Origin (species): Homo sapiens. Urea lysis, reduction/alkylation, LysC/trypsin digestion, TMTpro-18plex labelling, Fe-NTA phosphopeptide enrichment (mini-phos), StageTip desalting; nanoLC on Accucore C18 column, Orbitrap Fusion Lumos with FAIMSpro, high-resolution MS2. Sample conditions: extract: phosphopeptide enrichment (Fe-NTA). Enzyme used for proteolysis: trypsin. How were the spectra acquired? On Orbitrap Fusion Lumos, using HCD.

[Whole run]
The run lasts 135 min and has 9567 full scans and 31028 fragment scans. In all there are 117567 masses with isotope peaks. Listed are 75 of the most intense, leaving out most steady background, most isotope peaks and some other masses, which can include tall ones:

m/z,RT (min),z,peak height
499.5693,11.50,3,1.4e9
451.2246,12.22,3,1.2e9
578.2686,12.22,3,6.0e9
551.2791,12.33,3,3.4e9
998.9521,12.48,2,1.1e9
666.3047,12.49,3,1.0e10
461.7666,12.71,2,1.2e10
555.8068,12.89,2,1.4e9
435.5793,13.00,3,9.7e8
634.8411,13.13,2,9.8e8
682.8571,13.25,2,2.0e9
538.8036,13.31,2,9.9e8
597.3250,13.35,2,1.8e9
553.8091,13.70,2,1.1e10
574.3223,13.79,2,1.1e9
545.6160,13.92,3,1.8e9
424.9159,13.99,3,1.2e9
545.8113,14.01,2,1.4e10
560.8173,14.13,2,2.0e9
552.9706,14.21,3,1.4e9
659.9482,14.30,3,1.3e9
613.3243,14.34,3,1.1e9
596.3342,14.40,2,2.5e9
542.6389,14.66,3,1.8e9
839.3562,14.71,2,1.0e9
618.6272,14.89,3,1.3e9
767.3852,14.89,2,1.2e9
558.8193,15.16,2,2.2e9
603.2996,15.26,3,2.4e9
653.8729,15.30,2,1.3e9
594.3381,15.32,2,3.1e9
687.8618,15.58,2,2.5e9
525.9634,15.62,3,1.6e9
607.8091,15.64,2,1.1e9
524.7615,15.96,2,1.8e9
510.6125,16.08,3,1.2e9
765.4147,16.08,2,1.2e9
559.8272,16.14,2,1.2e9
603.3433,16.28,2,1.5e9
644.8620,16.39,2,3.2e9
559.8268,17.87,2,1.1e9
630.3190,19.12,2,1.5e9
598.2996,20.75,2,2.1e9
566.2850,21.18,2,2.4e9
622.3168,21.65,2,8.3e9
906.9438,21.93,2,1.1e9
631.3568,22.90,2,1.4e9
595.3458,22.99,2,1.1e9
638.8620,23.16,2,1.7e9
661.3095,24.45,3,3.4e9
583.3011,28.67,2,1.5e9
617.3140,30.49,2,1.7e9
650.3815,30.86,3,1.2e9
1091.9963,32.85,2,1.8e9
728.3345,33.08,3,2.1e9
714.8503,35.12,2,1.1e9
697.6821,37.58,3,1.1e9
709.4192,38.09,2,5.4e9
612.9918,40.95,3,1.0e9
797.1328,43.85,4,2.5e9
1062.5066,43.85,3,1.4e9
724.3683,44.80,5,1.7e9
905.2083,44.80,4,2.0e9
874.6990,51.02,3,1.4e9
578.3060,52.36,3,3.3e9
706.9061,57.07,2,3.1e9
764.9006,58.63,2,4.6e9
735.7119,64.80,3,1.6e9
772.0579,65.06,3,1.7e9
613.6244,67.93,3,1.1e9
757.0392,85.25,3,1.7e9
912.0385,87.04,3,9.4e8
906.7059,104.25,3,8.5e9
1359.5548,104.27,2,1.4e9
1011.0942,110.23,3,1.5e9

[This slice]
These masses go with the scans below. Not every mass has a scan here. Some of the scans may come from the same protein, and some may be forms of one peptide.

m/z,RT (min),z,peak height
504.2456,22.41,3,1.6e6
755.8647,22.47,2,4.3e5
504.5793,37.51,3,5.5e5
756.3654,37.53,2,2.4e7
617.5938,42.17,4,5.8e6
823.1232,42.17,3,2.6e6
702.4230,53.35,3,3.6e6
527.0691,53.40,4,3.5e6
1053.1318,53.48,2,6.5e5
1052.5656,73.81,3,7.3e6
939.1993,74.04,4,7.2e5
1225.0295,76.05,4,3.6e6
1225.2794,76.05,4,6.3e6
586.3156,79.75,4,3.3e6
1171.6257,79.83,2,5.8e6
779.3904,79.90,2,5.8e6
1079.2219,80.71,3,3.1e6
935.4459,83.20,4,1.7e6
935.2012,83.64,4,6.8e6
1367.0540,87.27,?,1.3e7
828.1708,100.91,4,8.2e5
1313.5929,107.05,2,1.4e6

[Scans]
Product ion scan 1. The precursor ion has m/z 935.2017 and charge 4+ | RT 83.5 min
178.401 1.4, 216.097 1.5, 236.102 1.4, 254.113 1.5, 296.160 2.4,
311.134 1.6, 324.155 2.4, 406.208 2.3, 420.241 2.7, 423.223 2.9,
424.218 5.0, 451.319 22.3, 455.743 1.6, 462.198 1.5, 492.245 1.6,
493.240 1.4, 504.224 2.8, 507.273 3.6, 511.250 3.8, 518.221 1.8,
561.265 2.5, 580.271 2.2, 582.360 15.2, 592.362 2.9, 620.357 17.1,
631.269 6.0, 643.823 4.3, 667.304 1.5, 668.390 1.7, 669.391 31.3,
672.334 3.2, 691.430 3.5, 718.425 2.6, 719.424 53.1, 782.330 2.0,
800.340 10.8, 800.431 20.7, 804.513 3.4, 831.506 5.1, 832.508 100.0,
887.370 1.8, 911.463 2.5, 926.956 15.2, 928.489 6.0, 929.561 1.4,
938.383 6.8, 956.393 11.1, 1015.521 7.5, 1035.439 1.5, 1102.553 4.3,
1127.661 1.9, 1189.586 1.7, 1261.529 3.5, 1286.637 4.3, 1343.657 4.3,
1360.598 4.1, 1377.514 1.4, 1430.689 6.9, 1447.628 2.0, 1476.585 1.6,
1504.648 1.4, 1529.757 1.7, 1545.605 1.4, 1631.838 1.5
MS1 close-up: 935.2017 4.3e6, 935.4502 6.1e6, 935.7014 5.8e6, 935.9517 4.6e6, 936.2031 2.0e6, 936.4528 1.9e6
Candidate peptides:
* [TMTpro]-DSLVLPPTQSSSDSS[Phospho]PPEVSGPSSSQMSMK[TMTpro] [70%]
* [TMTpro]-DSLVLPPTQSSSDS[Phospho]SPPEVSGPSSSQMSMK[TMTpro] [15%]
These differ only in where the modification sits.
Marked peaks, taking the likeliest candidate:
mz,ion
216.097,int(QS)
296.160,int(PPT)
324.155,int(PPE)
420.241,b_1
423.223,int(PPEV)
424.218,int(PPTQ)
451.319,y_1
455.743,y_5-H2O++
507.273,b_2
511.250,int(PPTQS)
582.360,y_2
592.362,a_3
620.357,b_3
643.823,y_9++
669.391,y_3
672.334,y_10++
691.430,a_4
719.424,b_4
800.431,y_4
804.513,a_5
832.508,b_5
911.463,y_5-NH3
926.956,y_15++
928.489,y_5
929.561,b_6
1015.521,y_6
1102.553,y_7
1127.661,b_8
1189.586,y_8
1286.637,y_9
1343.657,y_10
1430.689,y_11
1529.757,y_12
1631.838,b_13

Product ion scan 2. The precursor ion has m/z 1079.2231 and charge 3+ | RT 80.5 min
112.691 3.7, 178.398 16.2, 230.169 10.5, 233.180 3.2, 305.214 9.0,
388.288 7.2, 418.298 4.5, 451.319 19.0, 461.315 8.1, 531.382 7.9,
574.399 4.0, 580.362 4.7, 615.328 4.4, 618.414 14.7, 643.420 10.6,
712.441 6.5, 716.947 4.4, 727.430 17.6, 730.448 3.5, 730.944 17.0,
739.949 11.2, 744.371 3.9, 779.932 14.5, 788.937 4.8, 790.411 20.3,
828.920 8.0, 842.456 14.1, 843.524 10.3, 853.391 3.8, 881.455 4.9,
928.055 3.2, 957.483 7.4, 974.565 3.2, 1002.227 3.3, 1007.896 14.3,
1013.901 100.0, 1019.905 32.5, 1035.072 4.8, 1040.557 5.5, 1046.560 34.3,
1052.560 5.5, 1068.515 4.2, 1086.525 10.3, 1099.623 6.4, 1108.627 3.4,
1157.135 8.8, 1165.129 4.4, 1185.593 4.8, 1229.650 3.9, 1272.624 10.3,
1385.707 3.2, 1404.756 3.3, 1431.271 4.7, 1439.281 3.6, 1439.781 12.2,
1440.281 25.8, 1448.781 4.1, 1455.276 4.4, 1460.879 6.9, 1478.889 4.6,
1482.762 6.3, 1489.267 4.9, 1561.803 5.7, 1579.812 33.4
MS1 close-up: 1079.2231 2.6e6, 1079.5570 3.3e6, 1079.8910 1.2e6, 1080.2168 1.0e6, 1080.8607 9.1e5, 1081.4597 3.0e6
Candidate peptides:
* [TMTpro]-RLS[Phospho]SAS[Phospho]TGK[TMTpro]PPLSVEDDFEK[TMTpro] [30%]
* [TMTpro]-RLS[Phospho]S[Phospho]ASTGK[TMTpro]PPLSVEDDFEK[TMTpro] [30%]
* [TMTpro]-RLS[Phospho]SAST[Phospho]GK[TMTpro]PPLSVEDDFEK[TMTpro] [25%]
* [TMTpro]-RLSS[Phospho]AS[Phospho]TGK[TMTpro]PPLSVEDDFEK[TMTpro] [5%]
These differ only in where the modification sits.
Marked peaks, taking the likeliest candidate:
mz,ion
305.214,cleaved tag
451.319,y_1
461.315,b_1
574.399,b_2
580.362,y_2
643.420,b_3-H3PO4
727.430,y_3
730.448,b_4-H3PO4
779.932,b_9-H3PO4++
790.411,y_11++
828.920,b_9++
842.456,y_4
881.455,b_5-H2O
957.483,y_5
1035.072,y_13++
1046.560,parent-H3PO4+++
1068.515,y_6-H2O
1086.525,y_6
1185.593,y_7
1272.624,y_8
1385.707,y_9
1482.762,y_10
1561.803,y_11-H2O
1579.812,y_11

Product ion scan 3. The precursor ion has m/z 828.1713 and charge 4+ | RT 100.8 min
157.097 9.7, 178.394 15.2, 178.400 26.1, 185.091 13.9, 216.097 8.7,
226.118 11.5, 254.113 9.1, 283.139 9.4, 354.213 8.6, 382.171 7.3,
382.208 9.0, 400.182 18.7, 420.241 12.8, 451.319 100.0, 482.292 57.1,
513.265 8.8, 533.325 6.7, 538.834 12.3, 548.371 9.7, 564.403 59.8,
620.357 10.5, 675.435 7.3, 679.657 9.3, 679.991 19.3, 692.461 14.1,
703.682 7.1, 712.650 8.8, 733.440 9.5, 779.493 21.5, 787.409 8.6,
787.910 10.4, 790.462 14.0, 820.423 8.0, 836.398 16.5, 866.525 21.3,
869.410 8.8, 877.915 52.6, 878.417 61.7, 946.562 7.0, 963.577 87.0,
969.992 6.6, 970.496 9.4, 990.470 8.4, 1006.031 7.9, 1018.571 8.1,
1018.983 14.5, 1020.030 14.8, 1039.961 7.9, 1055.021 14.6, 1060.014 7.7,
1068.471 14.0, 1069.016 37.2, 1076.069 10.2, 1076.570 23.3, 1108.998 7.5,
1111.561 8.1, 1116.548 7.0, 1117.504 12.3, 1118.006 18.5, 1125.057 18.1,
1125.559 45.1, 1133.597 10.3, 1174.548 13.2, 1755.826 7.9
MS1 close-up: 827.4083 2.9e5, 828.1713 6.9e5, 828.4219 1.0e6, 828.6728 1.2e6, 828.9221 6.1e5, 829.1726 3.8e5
Candidate peptides:
* [TMTpro]-DLSLGLDDS[Phospho]RTNT[Phospho]PQGVLPSSQLK[TMTpro] [80%]
* [TMTpro]-DLSLGLDDSRT[Phospho]NT[Phospho]PQGVLPSSQLK[TMTpro] [20%]
These differ only in where the modification sits.
Marked peaks, taking the likeliest candidate:
mz,ion
157.097,int(GV)
185.091,int(PS)
216.097,int(TN)
226.118,int(PQ)
283.139,int(PQG)
382.208,int(PQGV)
400.182,int(PSSQ)
420.241,b_1
451.319,y_1
482.292,y_6++
513.265,int(PSSQL)
533.325,b_2
538.834,y_7++
564.403,y_2
620.357,b_3
675.435,y_3-NH3
692.461,y_3
733.440,b_4
779.493,y_4
787.409,b_12-H3PO4++
787.910,b_12-H3PO4++ M+1
790.462,b_5
836.398,b_12++
866.525,y_5
877.915,b_13-H3PO4++
878.417,b_13-H3PO4++ M+1
963.577,y_6
990.470,b_15-H3PO4++
1018.571,b_7
1018.983,b_16-H3PO4++
1108.998,b_17-NH3++
1117.504,b_17++
1118.006,b_17++ M+1
1125.057,b_18-H3PO4++
1125.559,b_18-H3PO4++ M+1
1133.597,b_8

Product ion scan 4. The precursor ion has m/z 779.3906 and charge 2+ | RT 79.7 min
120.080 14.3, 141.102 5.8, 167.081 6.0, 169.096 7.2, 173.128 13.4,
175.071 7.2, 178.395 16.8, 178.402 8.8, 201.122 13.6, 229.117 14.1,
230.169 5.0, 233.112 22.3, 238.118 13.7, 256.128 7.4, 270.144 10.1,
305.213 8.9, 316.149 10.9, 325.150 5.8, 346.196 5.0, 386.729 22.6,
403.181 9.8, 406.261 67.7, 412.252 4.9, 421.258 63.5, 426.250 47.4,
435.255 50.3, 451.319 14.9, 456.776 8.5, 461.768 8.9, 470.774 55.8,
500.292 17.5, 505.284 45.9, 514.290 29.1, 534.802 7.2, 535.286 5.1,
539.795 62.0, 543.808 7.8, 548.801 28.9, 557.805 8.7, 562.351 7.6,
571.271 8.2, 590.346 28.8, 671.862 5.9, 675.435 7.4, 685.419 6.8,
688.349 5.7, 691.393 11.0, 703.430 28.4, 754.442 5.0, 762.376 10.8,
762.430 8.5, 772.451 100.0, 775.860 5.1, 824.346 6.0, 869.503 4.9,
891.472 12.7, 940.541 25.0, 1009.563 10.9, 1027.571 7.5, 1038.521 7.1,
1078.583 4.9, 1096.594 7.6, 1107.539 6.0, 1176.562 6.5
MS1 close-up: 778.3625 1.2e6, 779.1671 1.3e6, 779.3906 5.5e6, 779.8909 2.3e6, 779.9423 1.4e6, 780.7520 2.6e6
Candidate peptides:
* [TMTpro]-TPSLS[Phospho]PASSLDV [99%]
Marked peaks:
mz,ion
233.112,y_2
238.118,int(PAS-H2O)
256.128,int(PAS)
305.213,cleaved tag
316.149,int(SLD)
346.196,y_3
403.181,int(SSLD)
406.261,b_1
562.351,a_3
571.271,int(PASSLD)
590.346,b_3
675.435,a_4
685.419,b_4-H2O
688.349,y_7
703.430,b_4
772.451,b_5-H3PO4
869.503,b_6-H3PO4
940.541,b_7-H3PO4
1027.571,b_8-H3PO4
1038.521,b_7
1107.539,b_8-H2O

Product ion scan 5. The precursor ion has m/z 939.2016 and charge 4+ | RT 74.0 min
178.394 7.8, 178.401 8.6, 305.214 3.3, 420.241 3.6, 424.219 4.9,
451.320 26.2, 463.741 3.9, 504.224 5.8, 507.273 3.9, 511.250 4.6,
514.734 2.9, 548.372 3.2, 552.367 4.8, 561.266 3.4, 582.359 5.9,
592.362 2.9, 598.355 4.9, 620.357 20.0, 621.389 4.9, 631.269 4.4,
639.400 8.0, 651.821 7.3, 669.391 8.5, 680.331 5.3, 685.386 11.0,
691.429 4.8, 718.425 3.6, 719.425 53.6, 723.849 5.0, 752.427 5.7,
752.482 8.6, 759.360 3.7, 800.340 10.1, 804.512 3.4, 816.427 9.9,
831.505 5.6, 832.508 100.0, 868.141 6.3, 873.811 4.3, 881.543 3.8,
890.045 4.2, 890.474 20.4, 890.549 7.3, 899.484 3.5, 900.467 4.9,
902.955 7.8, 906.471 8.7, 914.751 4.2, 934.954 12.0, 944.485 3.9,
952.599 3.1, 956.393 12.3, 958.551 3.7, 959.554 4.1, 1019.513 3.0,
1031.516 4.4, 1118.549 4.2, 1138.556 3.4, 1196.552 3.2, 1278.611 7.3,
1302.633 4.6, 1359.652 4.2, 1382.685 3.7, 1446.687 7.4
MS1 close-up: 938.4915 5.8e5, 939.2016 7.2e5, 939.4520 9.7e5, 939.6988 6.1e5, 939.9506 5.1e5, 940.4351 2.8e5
Candidate peptides:
* [TMTpro]-DSLVLPPTQSSSDSS[Phospho]PPEVSGPSSSQMSM[Oxidation]K[TMTpro] [40%]
* [TMTpro]-DSLVLPPTQSSSDS[Phospho]SPPEVSGPSSSQM[Oxidation]SMK[TMTpro] [10%]
* [TMTpro]-DSLVLPPTQSS[Phospho]SDSSPPEVSGPSSSQMSM[Oxidation]K[TMTpro] [10%]
* [TMTpro]-DSLVLPPTQSSS[Phospho]DSSPPEVSGPSSSQMSM[Oxidation]K[TMTpro] [10%]
These differ only in where the modification sits.
Marked peaks, taking the likeliest candidate:
mz,ion
305.214,cleaved tag
420.241,b_1
424.219,int(PPTQ)
451.320,y_1
463.741,y_5-H2O++
507.273,b_2
511.250,int(PPTQS)
592.362,a_3
598.355,y_2
620.357,b_3
621.389,y_3-CH4SO
651.821,y_9++
680.331,y_10++
685.386,y_3
691.429,a_4
719.425,b_4
723.849,y_11++
752.427,y_4-CH4SO
804.512,a_5
816.427,y_4
832.508,b_5
902.955,y_15-CH4SO++
934.954,y_15++
944.485,y_5
1031.516,y_6
1118.549,y_7
1302.633,y_9
1359.652,y_10
1382.685,y_11-CH4SO
1446.687,y_11

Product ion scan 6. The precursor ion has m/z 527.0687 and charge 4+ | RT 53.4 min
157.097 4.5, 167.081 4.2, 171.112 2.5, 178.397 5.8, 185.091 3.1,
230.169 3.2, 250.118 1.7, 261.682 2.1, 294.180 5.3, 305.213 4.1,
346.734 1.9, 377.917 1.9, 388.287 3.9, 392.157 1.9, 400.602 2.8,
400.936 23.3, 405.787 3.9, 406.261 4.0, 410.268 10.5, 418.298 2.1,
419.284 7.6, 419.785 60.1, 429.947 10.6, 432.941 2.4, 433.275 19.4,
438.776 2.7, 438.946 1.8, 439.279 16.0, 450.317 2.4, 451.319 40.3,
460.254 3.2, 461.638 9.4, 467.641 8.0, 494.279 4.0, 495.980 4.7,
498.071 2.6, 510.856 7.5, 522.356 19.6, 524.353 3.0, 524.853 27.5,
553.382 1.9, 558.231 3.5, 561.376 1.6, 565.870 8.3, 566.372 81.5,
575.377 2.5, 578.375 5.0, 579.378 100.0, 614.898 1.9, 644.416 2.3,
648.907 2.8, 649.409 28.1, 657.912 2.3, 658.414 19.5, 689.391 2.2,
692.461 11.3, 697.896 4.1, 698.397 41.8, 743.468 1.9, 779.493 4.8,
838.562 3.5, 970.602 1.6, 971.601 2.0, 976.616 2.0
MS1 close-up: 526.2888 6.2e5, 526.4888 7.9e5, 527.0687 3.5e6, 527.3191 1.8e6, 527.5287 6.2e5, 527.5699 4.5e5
Candidate peptides:
* [TMTpro]-TK[TMTpro]PLT[Phospho]PSIGAK[TMTpro] [99%]
Marked peaks:
mz,ion
157.097,int(PS-CO)
167.081,int(PS-H2O)
171.112,int(IG)
185.091,int(PS)
261.682,y_2++
305.213,cleaved tag
346.734,y_4++
392.157,int(PLT[Phospho])
406.261,b_1
419.785,b_2++
438.776,y_6++
451.319,y_1
522.356,y_2
524.853,b_4++
566.372,b_5-H3PO4++
579.378,y_3
614.898,b_6-H3PO4++
658.414,b_7-H3PO4++
692.461,y_4
698.397,b_7-H2O++
743.468,b_9-H3PO4++
779.493,y_5
838.562,b_2

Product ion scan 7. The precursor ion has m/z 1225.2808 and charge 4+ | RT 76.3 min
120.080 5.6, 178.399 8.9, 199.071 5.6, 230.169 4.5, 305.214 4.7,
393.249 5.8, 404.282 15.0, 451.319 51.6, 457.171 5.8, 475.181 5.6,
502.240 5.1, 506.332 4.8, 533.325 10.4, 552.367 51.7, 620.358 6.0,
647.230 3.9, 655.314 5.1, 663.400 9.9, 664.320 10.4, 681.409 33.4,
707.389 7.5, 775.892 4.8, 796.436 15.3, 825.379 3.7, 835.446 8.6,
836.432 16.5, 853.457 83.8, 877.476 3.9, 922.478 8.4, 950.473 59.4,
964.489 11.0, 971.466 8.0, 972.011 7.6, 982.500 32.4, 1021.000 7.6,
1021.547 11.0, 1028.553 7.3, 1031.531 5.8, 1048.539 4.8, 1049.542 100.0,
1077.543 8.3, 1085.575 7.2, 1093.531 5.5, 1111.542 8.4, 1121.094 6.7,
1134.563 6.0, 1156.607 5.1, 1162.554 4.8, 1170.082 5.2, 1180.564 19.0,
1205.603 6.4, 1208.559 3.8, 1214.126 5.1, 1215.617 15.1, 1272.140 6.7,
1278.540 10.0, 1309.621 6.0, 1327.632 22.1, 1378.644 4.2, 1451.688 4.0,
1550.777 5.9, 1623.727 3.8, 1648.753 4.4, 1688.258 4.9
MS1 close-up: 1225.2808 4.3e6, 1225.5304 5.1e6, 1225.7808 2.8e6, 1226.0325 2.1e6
Candidate peptides:
* [TMTpro]-VESSENVPS[Phospho]PTHPPVVINAADDDEDDDDQFS[Phospho]EEGDETK[TMTpro] via the M+1 peak [95%]
Marked peaks:
mz,ion
120.080,imm(F)
305.214,cleaved tag
393.249,int(PPVV)
404.282,b_1
451.319,y_1
506.332,int(PPVVI)
533.325,b_2
552.367,y_2
620.358,b_3
663.400,y_3-H2O
664.320,y_9-H3PO4++
681.409,y_3
707.389,b_4
775.892,b_12-H3PO4++
796.436,y_4
835.446,y_5-H2O
836.432,b_5
853.457,y_5
922.478,b_15-H3PO4++
950.473,b_6
964.489,y_6-H2O
971.466,b_15++
972.011,b_16-H3PO4++
982.500,y_6
1021.000,b_16++
1021.547,a_7
1028.553,b_17-H3PO4++
1031.531,b_7-H2O
1049.542,b_7
1077.543,b_17++
1085.575,b_18-H3PO4++
1093.531,y_7-H2O
1111.542,y_7
1121.094,b_19-H3PO4++
1134.563,b_18++
1156.607,b_20-H3PO4++
1170.082,b_19++
1180.564,y_8-H3PO4
1205.603,b_20++
1214.126,b_21-H3PO4++
1215.617,b_9-H3PO4
1278.540,y_8
1327.632,y_9-H3PO4
1550.777,b_12-H3PO4
1623.727,b_28-H3PO4++
1648.753,b_12

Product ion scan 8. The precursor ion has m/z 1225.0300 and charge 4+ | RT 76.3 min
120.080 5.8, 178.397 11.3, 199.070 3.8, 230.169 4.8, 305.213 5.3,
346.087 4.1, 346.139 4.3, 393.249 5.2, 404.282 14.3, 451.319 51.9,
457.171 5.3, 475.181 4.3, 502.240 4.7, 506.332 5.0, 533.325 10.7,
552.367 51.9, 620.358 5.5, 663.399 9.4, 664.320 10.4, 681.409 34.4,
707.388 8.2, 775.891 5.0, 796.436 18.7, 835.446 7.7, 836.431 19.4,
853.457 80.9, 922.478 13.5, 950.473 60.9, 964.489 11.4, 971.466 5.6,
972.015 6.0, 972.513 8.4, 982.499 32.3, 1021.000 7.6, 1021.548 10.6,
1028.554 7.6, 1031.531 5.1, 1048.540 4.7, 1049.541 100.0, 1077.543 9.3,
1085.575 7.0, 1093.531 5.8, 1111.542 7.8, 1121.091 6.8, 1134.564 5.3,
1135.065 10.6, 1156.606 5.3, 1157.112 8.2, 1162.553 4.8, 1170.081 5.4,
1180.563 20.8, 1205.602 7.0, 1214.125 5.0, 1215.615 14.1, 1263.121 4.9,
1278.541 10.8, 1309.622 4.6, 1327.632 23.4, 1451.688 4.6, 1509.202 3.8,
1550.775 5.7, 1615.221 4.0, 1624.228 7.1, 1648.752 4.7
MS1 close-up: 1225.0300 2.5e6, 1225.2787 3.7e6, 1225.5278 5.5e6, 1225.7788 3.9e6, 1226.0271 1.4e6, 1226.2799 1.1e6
Candidate peptides:
* [TMTpro]-VESSENVPS[Phospho]PTHPPVVINAADDDEDDDDQFS[Phospho]EEGDETK[TMTpro] [95%]
* [TMTpro]-VESSENVPSPT[Phospho]HPPVVINAADDDEDDDDQFS[Phospho]EEGDETK[TMTpro] [5%]
These differ only in where the modification sits.
Marked peaks, taking the likeliest candidate:
mz,ion
120.080,imm(F)
305.213,cleaved tag
346.087,int(DDD)
393.249,int(PPVV)
404.282,b_1
451.319,y_1
506.332,int(PPVVI)
533.325,b_2
552.367,y_2
620.358,b_3
663.399,y_3-H2O
664.320,y_9-H3PO4++
681.409,y_3
707.388,b_4
775.891,b_12-H3PO4++
796.436,y_4
835.446,y_5-H2O
836.431,b_5
853.457,y_5
922.478,b_15-H3PO4++
950.473,b_6
964.489,y_6-H2O
971.466,b_15++
972.015,b_16-H3PO4++
972.513,b_16-H3PO4++ M+1
982.499,y_6
1021.000,b_16++
1021.548,a_7
1028.554,b_17-H3PO4++
1031.531,b_7-H2O
1049.541,b_7
1077.543,b_17++
1085.575,b_18-H3PO4++
1093.531,y_7-H2O
1111.542,y_7
1121.091,b_19-H3PO4++
1134.564,b_18++
1135.065,b_18++ M+1
1156.606,b_20-H3PO4++
1157.112,b_20-H3PO4++ M+1
1170.081,b_19++
1180.563,y_8-H3PO4
1205.602,b_20++
1214.125,b_21-H3PO4++
1215.615,b_9-H3PO4
1263.121,b_21++
1278.541,y_8
1327.632,y_9-H3PO4
1550.775,b_12-H3PO4
1648.752,b_12

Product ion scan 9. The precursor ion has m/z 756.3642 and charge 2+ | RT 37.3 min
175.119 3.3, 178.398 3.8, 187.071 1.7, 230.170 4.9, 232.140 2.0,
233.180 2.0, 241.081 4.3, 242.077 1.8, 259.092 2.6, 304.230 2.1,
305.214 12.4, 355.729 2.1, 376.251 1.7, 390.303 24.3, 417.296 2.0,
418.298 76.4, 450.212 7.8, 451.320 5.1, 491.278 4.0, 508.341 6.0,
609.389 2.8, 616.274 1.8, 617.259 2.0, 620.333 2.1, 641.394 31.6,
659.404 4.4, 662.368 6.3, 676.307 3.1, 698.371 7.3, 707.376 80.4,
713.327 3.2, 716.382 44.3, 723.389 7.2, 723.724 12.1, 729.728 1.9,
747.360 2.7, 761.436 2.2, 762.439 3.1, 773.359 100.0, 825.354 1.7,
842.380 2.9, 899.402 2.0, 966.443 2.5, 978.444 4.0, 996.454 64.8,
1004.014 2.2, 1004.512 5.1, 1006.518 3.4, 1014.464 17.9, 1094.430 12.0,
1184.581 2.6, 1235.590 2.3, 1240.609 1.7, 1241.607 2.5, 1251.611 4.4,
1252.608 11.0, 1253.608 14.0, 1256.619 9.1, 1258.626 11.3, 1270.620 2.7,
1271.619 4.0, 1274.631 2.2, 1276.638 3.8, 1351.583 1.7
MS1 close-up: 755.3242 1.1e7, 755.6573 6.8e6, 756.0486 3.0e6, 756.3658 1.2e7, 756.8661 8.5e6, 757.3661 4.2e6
Candidate peptides:
* [TMTpro]-IPGS[Phospho]PPESMGR [99%]
Marked peaks:
mz,ion
175.119,y_1
232.140,y_2
305.214,cleaved tag
390.303,a_1
418.298,b_1
450.212,y_4
641.394,b_4-H3PO4
676.307,y_6
707.376,parent-H3PO4++
747.360,parent-H2O++
773.359,y_7
842.380,y_8-H3PO4
899.402,y_9-H3PO4
996.454,y_10-H3PO4
1094.430,y_10

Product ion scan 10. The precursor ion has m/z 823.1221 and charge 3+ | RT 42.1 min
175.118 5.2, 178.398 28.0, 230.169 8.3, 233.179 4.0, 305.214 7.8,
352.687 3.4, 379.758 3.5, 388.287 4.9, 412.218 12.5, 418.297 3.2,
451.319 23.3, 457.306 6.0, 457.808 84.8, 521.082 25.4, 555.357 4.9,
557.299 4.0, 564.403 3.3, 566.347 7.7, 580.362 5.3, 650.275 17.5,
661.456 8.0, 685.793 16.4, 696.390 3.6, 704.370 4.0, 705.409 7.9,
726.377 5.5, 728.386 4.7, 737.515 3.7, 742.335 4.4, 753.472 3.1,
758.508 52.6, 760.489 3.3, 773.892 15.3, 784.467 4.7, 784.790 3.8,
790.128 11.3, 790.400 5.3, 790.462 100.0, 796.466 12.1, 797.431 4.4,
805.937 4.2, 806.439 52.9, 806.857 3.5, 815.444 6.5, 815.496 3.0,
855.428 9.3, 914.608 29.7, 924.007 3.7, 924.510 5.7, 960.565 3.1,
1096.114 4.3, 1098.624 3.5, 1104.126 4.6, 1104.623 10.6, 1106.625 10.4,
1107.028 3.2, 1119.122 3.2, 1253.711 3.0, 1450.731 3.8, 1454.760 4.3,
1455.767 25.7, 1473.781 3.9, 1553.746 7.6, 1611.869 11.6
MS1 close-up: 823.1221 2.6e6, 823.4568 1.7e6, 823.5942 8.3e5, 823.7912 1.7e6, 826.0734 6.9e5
Candidate peptides:
* [TMTpro]-RK[TMTpro]FS[Phospho]AGGDSDPPLK[TMTpro] [90%]
Marked peaks:
mz,ion
305.214,cleaved tag
379.758,y_4++
451.319,y_1
555.357,b_4-H3PO4++
564.403,y_2
661.456,y_3
705.409,b_8-H3PO4++
758.508,y_4
790.462,parent-H3PO4+++
806.439,b_10-H3PO4++
855.428,b_10++
960.565,y_6
1611.869,b_10-H3PO4

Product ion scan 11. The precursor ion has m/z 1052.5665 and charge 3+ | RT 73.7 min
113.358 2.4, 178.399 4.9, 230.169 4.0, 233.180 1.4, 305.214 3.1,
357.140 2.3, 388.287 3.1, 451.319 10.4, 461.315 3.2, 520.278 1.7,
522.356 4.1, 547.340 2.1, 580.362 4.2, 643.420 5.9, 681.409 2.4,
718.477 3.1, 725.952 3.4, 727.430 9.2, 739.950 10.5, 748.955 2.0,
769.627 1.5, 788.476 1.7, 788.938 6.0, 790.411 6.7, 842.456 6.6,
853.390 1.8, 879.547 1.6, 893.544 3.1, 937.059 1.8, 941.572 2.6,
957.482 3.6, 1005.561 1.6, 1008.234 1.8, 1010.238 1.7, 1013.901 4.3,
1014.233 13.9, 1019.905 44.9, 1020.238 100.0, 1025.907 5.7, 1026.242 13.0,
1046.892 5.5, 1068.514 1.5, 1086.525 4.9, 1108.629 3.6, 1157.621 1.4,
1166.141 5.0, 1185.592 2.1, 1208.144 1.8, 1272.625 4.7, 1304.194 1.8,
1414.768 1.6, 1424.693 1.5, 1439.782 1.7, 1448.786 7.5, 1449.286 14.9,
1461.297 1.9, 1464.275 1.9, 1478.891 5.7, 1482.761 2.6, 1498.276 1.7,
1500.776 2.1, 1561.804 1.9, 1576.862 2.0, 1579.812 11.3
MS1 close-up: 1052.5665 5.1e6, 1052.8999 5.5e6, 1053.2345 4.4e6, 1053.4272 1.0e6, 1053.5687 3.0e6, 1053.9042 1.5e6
Candidate peptides:
* [TMTpro]-RLS[Phospho]SASTGK[TMTpro]PPLSVEDDFEK[TMTpro] [75%]
* [TMTpro]-RLSSAS[Phospho]TGK[TMTpro]PPLSVEDDFEK[TMTpro] [10%]
* [TMTpro]-RLSS[Phospho]ASTGK[TMTpro]PPLSVEDDFEK[TMTpro] [10%]
These differ only in where the modification sits.
Marked peaks, taking the likeliest candidate:
mz,ion
305.214,cleaved tag
451.319,y_1
461.315,b_1
580.362,y_2
643.420,b_3-H3PO4
727.430,y_3
739.950,b_9-H3PO4++
788.476,b_10-H3PO4++
788.938,b_9++
790.411,y_11++
842.456,y_4
893.544,b_12-H3PO4++
937.059,b_13-H3PO4++
957.482,y_5
1019.905,parent-H3PO4+++
1020.238,parent-H3PO4+++ M+1
1046.892,parent-NH3+++
1068.514,y_6-H2O
1086.525,y_6
1108.629,b_16-H3PO4++
1157.621,b_16++
1166.141,b_17-H3PO4++
1185.592,y_7
1208.144,y_17++
1272.625,y_8
1304.194,b_19-H3PO4++
1478.891,b_9-H3PO4
1482.761,y_10
1561.804,y_11-H2O
1576.862,b_9
1579.812,y_11

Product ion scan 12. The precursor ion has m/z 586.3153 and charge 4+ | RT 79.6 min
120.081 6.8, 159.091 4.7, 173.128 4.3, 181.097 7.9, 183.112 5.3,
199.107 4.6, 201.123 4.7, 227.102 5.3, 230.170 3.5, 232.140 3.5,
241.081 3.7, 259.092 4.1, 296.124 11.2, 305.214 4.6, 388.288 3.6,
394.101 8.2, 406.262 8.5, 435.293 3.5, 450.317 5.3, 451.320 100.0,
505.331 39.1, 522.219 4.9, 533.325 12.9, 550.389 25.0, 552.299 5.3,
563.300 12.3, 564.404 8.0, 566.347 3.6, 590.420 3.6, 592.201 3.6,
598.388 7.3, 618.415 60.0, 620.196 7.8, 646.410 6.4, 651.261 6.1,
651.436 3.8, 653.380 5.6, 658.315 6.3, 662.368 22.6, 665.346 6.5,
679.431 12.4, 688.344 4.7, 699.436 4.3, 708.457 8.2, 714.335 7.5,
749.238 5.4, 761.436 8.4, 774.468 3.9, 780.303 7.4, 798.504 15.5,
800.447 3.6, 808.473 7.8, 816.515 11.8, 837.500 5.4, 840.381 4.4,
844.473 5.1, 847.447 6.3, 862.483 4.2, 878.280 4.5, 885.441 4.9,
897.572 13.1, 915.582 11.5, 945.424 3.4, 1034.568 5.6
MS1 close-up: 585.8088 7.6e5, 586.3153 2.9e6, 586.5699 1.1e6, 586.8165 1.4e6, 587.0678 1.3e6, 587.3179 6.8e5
Candidate peptides:
* [TMTpro]-TVLPTVPES[Phospho]PEEEVK[TMTpro] [99%]
Marked peaks:
mz,ion
173.128,int(TV-CO)
181.097,int(PT-H2O)
183.112,int(TV-H2O)
199.107,int(PT)
201.123,int(TV)
227.102,int(PE)
241.081,int(EE-H2O)
259.092,int(EE)
305.214,cleaved tag
394.101,int(PES[Phospho])
406.262,b_1
451.320,y_1
505.331,b_2
550.389,y_2
552.299,y_7-H3PO4++
590.420,a_3
618.415,b_3
620.196,int(PES[Phospho]PE)
665.346,y_9-H3PO4++
679.431,y_3
714.335,y_9++
749.238,int(PES[Phospho]PEE)
798.504,b_5-H2O
808.473,y_4
816.515,b_5
897.572,b_6-H2O
915.582,b_6
1034.568,y_6

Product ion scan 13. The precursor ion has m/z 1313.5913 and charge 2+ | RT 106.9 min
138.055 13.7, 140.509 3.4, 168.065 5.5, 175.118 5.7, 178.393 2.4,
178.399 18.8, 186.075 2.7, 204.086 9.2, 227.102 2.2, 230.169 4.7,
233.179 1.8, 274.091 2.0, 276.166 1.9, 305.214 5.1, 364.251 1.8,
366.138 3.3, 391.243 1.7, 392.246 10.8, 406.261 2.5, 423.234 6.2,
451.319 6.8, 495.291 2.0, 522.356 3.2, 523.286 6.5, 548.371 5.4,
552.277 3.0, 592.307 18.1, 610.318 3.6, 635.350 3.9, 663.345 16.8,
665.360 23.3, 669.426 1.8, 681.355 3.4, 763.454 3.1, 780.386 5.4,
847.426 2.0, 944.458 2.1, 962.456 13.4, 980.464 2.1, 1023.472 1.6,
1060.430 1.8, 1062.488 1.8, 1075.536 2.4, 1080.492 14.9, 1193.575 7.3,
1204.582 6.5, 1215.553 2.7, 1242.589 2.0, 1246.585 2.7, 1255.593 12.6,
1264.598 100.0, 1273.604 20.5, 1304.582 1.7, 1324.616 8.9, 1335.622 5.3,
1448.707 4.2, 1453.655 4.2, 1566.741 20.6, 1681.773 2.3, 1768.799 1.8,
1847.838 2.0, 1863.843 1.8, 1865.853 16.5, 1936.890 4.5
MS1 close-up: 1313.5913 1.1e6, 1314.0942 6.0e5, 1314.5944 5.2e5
Candidate peptides:
* [TMTpro]-SMS[Phospho]APSDLEMIGNEDLEFTR [98%]
Marked peaks:
mz,ion
175.118,y_1
276.166,y_2
305.214,cleaved tag
364.251,a_1
392.246,b_1
423.234,y_3
495.291,a_2
523.286,b_2
552.277,y_4
592.307,b_3-H3PO4
663.345,b_4-H3PO4
665.360,y_5
780.386,y_6
847.426,b_6-H3PO4
962.456,b_7-H3PO4
1023.472,y_8
1060.430,b_7
1062.488,y_9-H2O
1075.536,b_8-H3PO4
1080.492,y_9
1193.575,y_10
1204.582,b_9-H3PO4
1264.598,parent-H3PO4++
1304.582,parent-H2O++
1324.616,y_11
1335.622,b_10-H3PO4
1448.707,b_11-H3PO4
1453.655,y_12
1566.741,y_13
1681.773,y_14
1768.799,y_15
1847.838,y_16-H2O
1863.843,b_15-H3PO4
1865.853,y_16
1936.890,y_17

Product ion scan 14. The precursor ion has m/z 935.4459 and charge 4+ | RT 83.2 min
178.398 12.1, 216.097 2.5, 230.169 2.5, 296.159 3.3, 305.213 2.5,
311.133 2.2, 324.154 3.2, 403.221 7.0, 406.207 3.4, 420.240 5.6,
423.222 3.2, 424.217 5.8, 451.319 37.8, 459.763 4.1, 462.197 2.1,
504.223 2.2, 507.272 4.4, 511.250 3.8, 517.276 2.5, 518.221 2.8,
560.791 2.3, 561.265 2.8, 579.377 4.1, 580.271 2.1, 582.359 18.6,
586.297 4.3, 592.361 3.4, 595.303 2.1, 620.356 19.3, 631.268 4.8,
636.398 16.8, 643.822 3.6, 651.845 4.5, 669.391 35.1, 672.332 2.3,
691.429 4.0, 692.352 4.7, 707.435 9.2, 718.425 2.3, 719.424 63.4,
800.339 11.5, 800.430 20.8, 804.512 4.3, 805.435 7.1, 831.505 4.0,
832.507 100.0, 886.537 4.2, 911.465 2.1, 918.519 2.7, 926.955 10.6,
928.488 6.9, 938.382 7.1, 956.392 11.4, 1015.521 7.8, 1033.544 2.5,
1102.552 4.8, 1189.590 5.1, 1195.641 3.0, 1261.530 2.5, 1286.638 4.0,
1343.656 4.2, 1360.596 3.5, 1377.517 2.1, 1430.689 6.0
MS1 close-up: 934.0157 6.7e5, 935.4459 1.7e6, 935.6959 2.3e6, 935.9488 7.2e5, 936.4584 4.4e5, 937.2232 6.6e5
Candidate peptides:
* [TMTpro]-DSLVLPPTQSSSDSS[Phospho]PPEVSGPSSSQMSMK[TMTpro] via the M+1 peak [30%]
* [TMTpro]-DSLVLPPTQ[Deamidated]SSSDS[Phospho]SPPEVSGPSSSQMSMK[TMTpro] [20%]
* [TMTpro]-DSLVLPPTQSS[Phospho]SDSSPPEVSGPSSSQMSMK[TMTpro] via the M+1 peak [10%]
* [TMTpro]-DSLVLPPTQS[Phospho]SSDSSPPEVSGPSSSQMSMK[TMTpro] via the M+1 peak [10%]
Marked peaks, taking the likeliest candidate:
mz,ion
216.097,int(QS)
296.159,int(PPT)
305.213,cleaved tag
324.154,int(PPE)
420.240,b_1
423.222,int(PPEV)
424.217,int(PPTQ)
451.319,y_1
507.272,b_2
511.250,int(PPTQS)
582.359,y_2
592.361,a_3
620.356,b_3
643.822,y_9++
669.391,y_3
672.332,y_10++
691.429,a_4
719.424,b_4
800.430,y_4
804.512,a_5
832.507,b_5
911.465,y_5-NH3
926.955,y_15++
928.488,y_5
1015.521,y_6
1102.552,y_7
1189.590,y_8
1286.638,y_9
1343.656,y_10
1430.689,y_11

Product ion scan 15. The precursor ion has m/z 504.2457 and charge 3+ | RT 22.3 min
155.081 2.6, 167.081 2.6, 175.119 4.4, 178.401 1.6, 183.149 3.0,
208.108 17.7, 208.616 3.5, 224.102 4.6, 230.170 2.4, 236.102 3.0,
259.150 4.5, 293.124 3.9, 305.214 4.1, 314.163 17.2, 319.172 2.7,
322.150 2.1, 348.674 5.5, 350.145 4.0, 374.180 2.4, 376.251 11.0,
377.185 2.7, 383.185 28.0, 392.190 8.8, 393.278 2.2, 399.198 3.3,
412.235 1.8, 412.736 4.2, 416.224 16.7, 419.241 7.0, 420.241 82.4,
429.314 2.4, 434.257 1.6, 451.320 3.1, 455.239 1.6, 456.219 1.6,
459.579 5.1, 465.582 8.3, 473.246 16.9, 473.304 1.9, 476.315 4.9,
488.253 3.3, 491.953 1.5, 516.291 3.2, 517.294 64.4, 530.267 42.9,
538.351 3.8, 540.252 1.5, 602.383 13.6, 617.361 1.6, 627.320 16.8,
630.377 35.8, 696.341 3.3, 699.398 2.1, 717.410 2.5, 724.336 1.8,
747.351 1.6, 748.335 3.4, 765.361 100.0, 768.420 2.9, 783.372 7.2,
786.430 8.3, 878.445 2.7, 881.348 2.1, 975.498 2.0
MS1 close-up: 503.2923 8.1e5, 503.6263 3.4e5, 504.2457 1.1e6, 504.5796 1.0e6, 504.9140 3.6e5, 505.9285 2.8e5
Candidate peptides:
* [TMTpro]-DPLSS[Phospho]PGGPGSR [99%]
Marked peaks:
mz,ion
155.081,int(PG)
175.119,y_1
208.616,y_4++
305.214,cleaved tag
314.163,y_7++
319.172,y_3
348.674,y_8-H3PO4++
392.190,y_9-H3PO4++
399.198,y_4-NH3
416.224,y_4
420.241,b_1
455.239,y_5-H2O
456.219,y_5-NH3
473.246,y_5
517.294,b_2
530.267,y_6
602.383,a_3
627.320,y_7
630.377,b_3
696.341,y_8-H3PO4
699.398,b_4-H2O
717.410,b_4
783.372,y_9-H3PO4
786.430,b_5-H3PO4
881.348,y_9

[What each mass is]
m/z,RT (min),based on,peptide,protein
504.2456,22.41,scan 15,[TMTpro]-DPLSS[Phospho]PGGPGSR,EML3
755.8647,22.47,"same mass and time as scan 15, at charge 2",[TMTpro]-DPLSS[Phospho]PGGPGSR,EML3
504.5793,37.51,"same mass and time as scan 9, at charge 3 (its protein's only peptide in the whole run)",[TMTpro]-IPGS[Phospho]PPESMGR,GDI2 (rests on one peptide)
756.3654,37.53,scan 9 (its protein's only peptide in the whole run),[TMTpro]-IPGS[Phospho]PPESMGR,GDI2 (rests on one peptide)
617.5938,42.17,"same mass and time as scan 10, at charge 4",[TMTpro]-RK[TMTpro]FS[Phospho]AGGDSDPPLK[TMTpro],ZC3H11A
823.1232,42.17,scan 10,[TMTpro]-RK[TMTpro]FS[Phospho]AGGDSDPPLK[TMTpro],ZC3H11A
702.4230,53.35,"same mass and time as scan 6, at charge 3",[TMTpro]-TK[TMTpro]PLT[Phospho]PSIGAK[TMTpro],CDK13
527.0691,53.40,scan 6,[TMTpro]-TK[TMTpro]PLT[Phospho]PSIGAK[TMTpro],CDK13
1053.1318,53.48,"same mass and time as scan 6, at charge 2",[TMTpro]-TK[TMTpro]PLT[Phospho]PSIGAK[TMTpro],CDK13
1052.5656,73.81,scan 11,[TMTpro]-RLS[Phospho]SASTGK[TMTpro]PPLSVEDDFEK[TMTpro] (site uncertain),ZC3H11A (or a close relative)
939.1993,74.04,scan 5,[TMTpro]-DSLVLPPTQSSSDSS[Phospho]PPEVSGPSSSQMSM[Oxidation]K[TMTpro] (only a guess),"ZC3H11A (or a close relative), if the peptide is right"
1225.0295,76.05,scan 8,[TMTpro]-VESSENVPS[Phospho]PTHPPVVINAADDDEDDDDQFS[Phospho]EEGDETK[TMTpro] (site uncertain),ZC3H11A
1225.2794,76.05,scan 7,[TMTpro]-VESSENVPS[Phospho]PTHPPVVINAADDDEDDDDQFS[Phospho]EEGDETK[TMTpro] via the M+1 peak,ZC3H11A
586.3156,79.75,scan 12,[TMTpro]-TVLPTVPES[Phospho]PEEEVK[TMTpro],ZC3H11A
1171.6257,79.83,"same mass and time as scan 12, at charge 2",[TMTpro]-TVLPTVPES[Phospho]PEEEVK[TMTpro],ZC3H11A
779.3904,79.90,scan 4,[TMTpro]-TPSLS[Phospho]PASSLDV,EML3
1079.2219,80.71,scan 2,[TMTpro]-RLS[Phospho]SAS[Phospho]TGK[TMTpro]PPLSVEDDFEK[TMTpro] (site uncertain),ZC3H11A (or a close relative)
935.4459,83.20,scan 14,[TMTpro]-DSLVLPPTQSSSDSS[Phospho]PPEVSGPSSSQMSMK[TMTpro] via the M+1 peak (only a guess),"ZC3H11A (or a close relative), if the peptide is right"
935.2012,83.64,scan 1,[TMTpro]-DSLVLPPTQSSSDSS[Phospho]PPEVSGPSSSQMSMK[TMTpro] (site uncertain),ZC3H11A (or a close relative)
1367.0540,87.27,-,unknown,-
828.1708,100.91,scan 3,[TMTpro]-DLSLGLDDS[Phospho]RTNT[Phospho]PQGVLPSSQLK[TMTpro] (site uncertain),CDK13
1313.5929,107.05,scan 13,[TMTpro]-SMS[Phospho]APSDLEMIGNEDLEFTR,HECTD4

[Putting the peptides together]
- Scans 1, 2, 7, 8, 10, 11 and 12: 5 peptides of Zinc finger CCCH domain-containing protein 11A (ZC3H11A, O75152). These scans cover residues 100-114, 141-178, 287-300, 724-753 and 756-775 of its 810 residues. 2 of the peptides could also come from a close relative. Scans 5 and 14 may belong here too.
- Scans 3 and 6: 2 peptides of Cyclin-dependent kinase 13 (CDK13, Q14004). These scans cover residues 584-594 and 1046-1069 of its 1512 residues.
- Scans 4 and 15: 2 peptides of Echinoderm microtubule-associated protein-like 3 (EML3, Q32P44). These scans cover residues 194-205 and 885-896 of its 896 residues.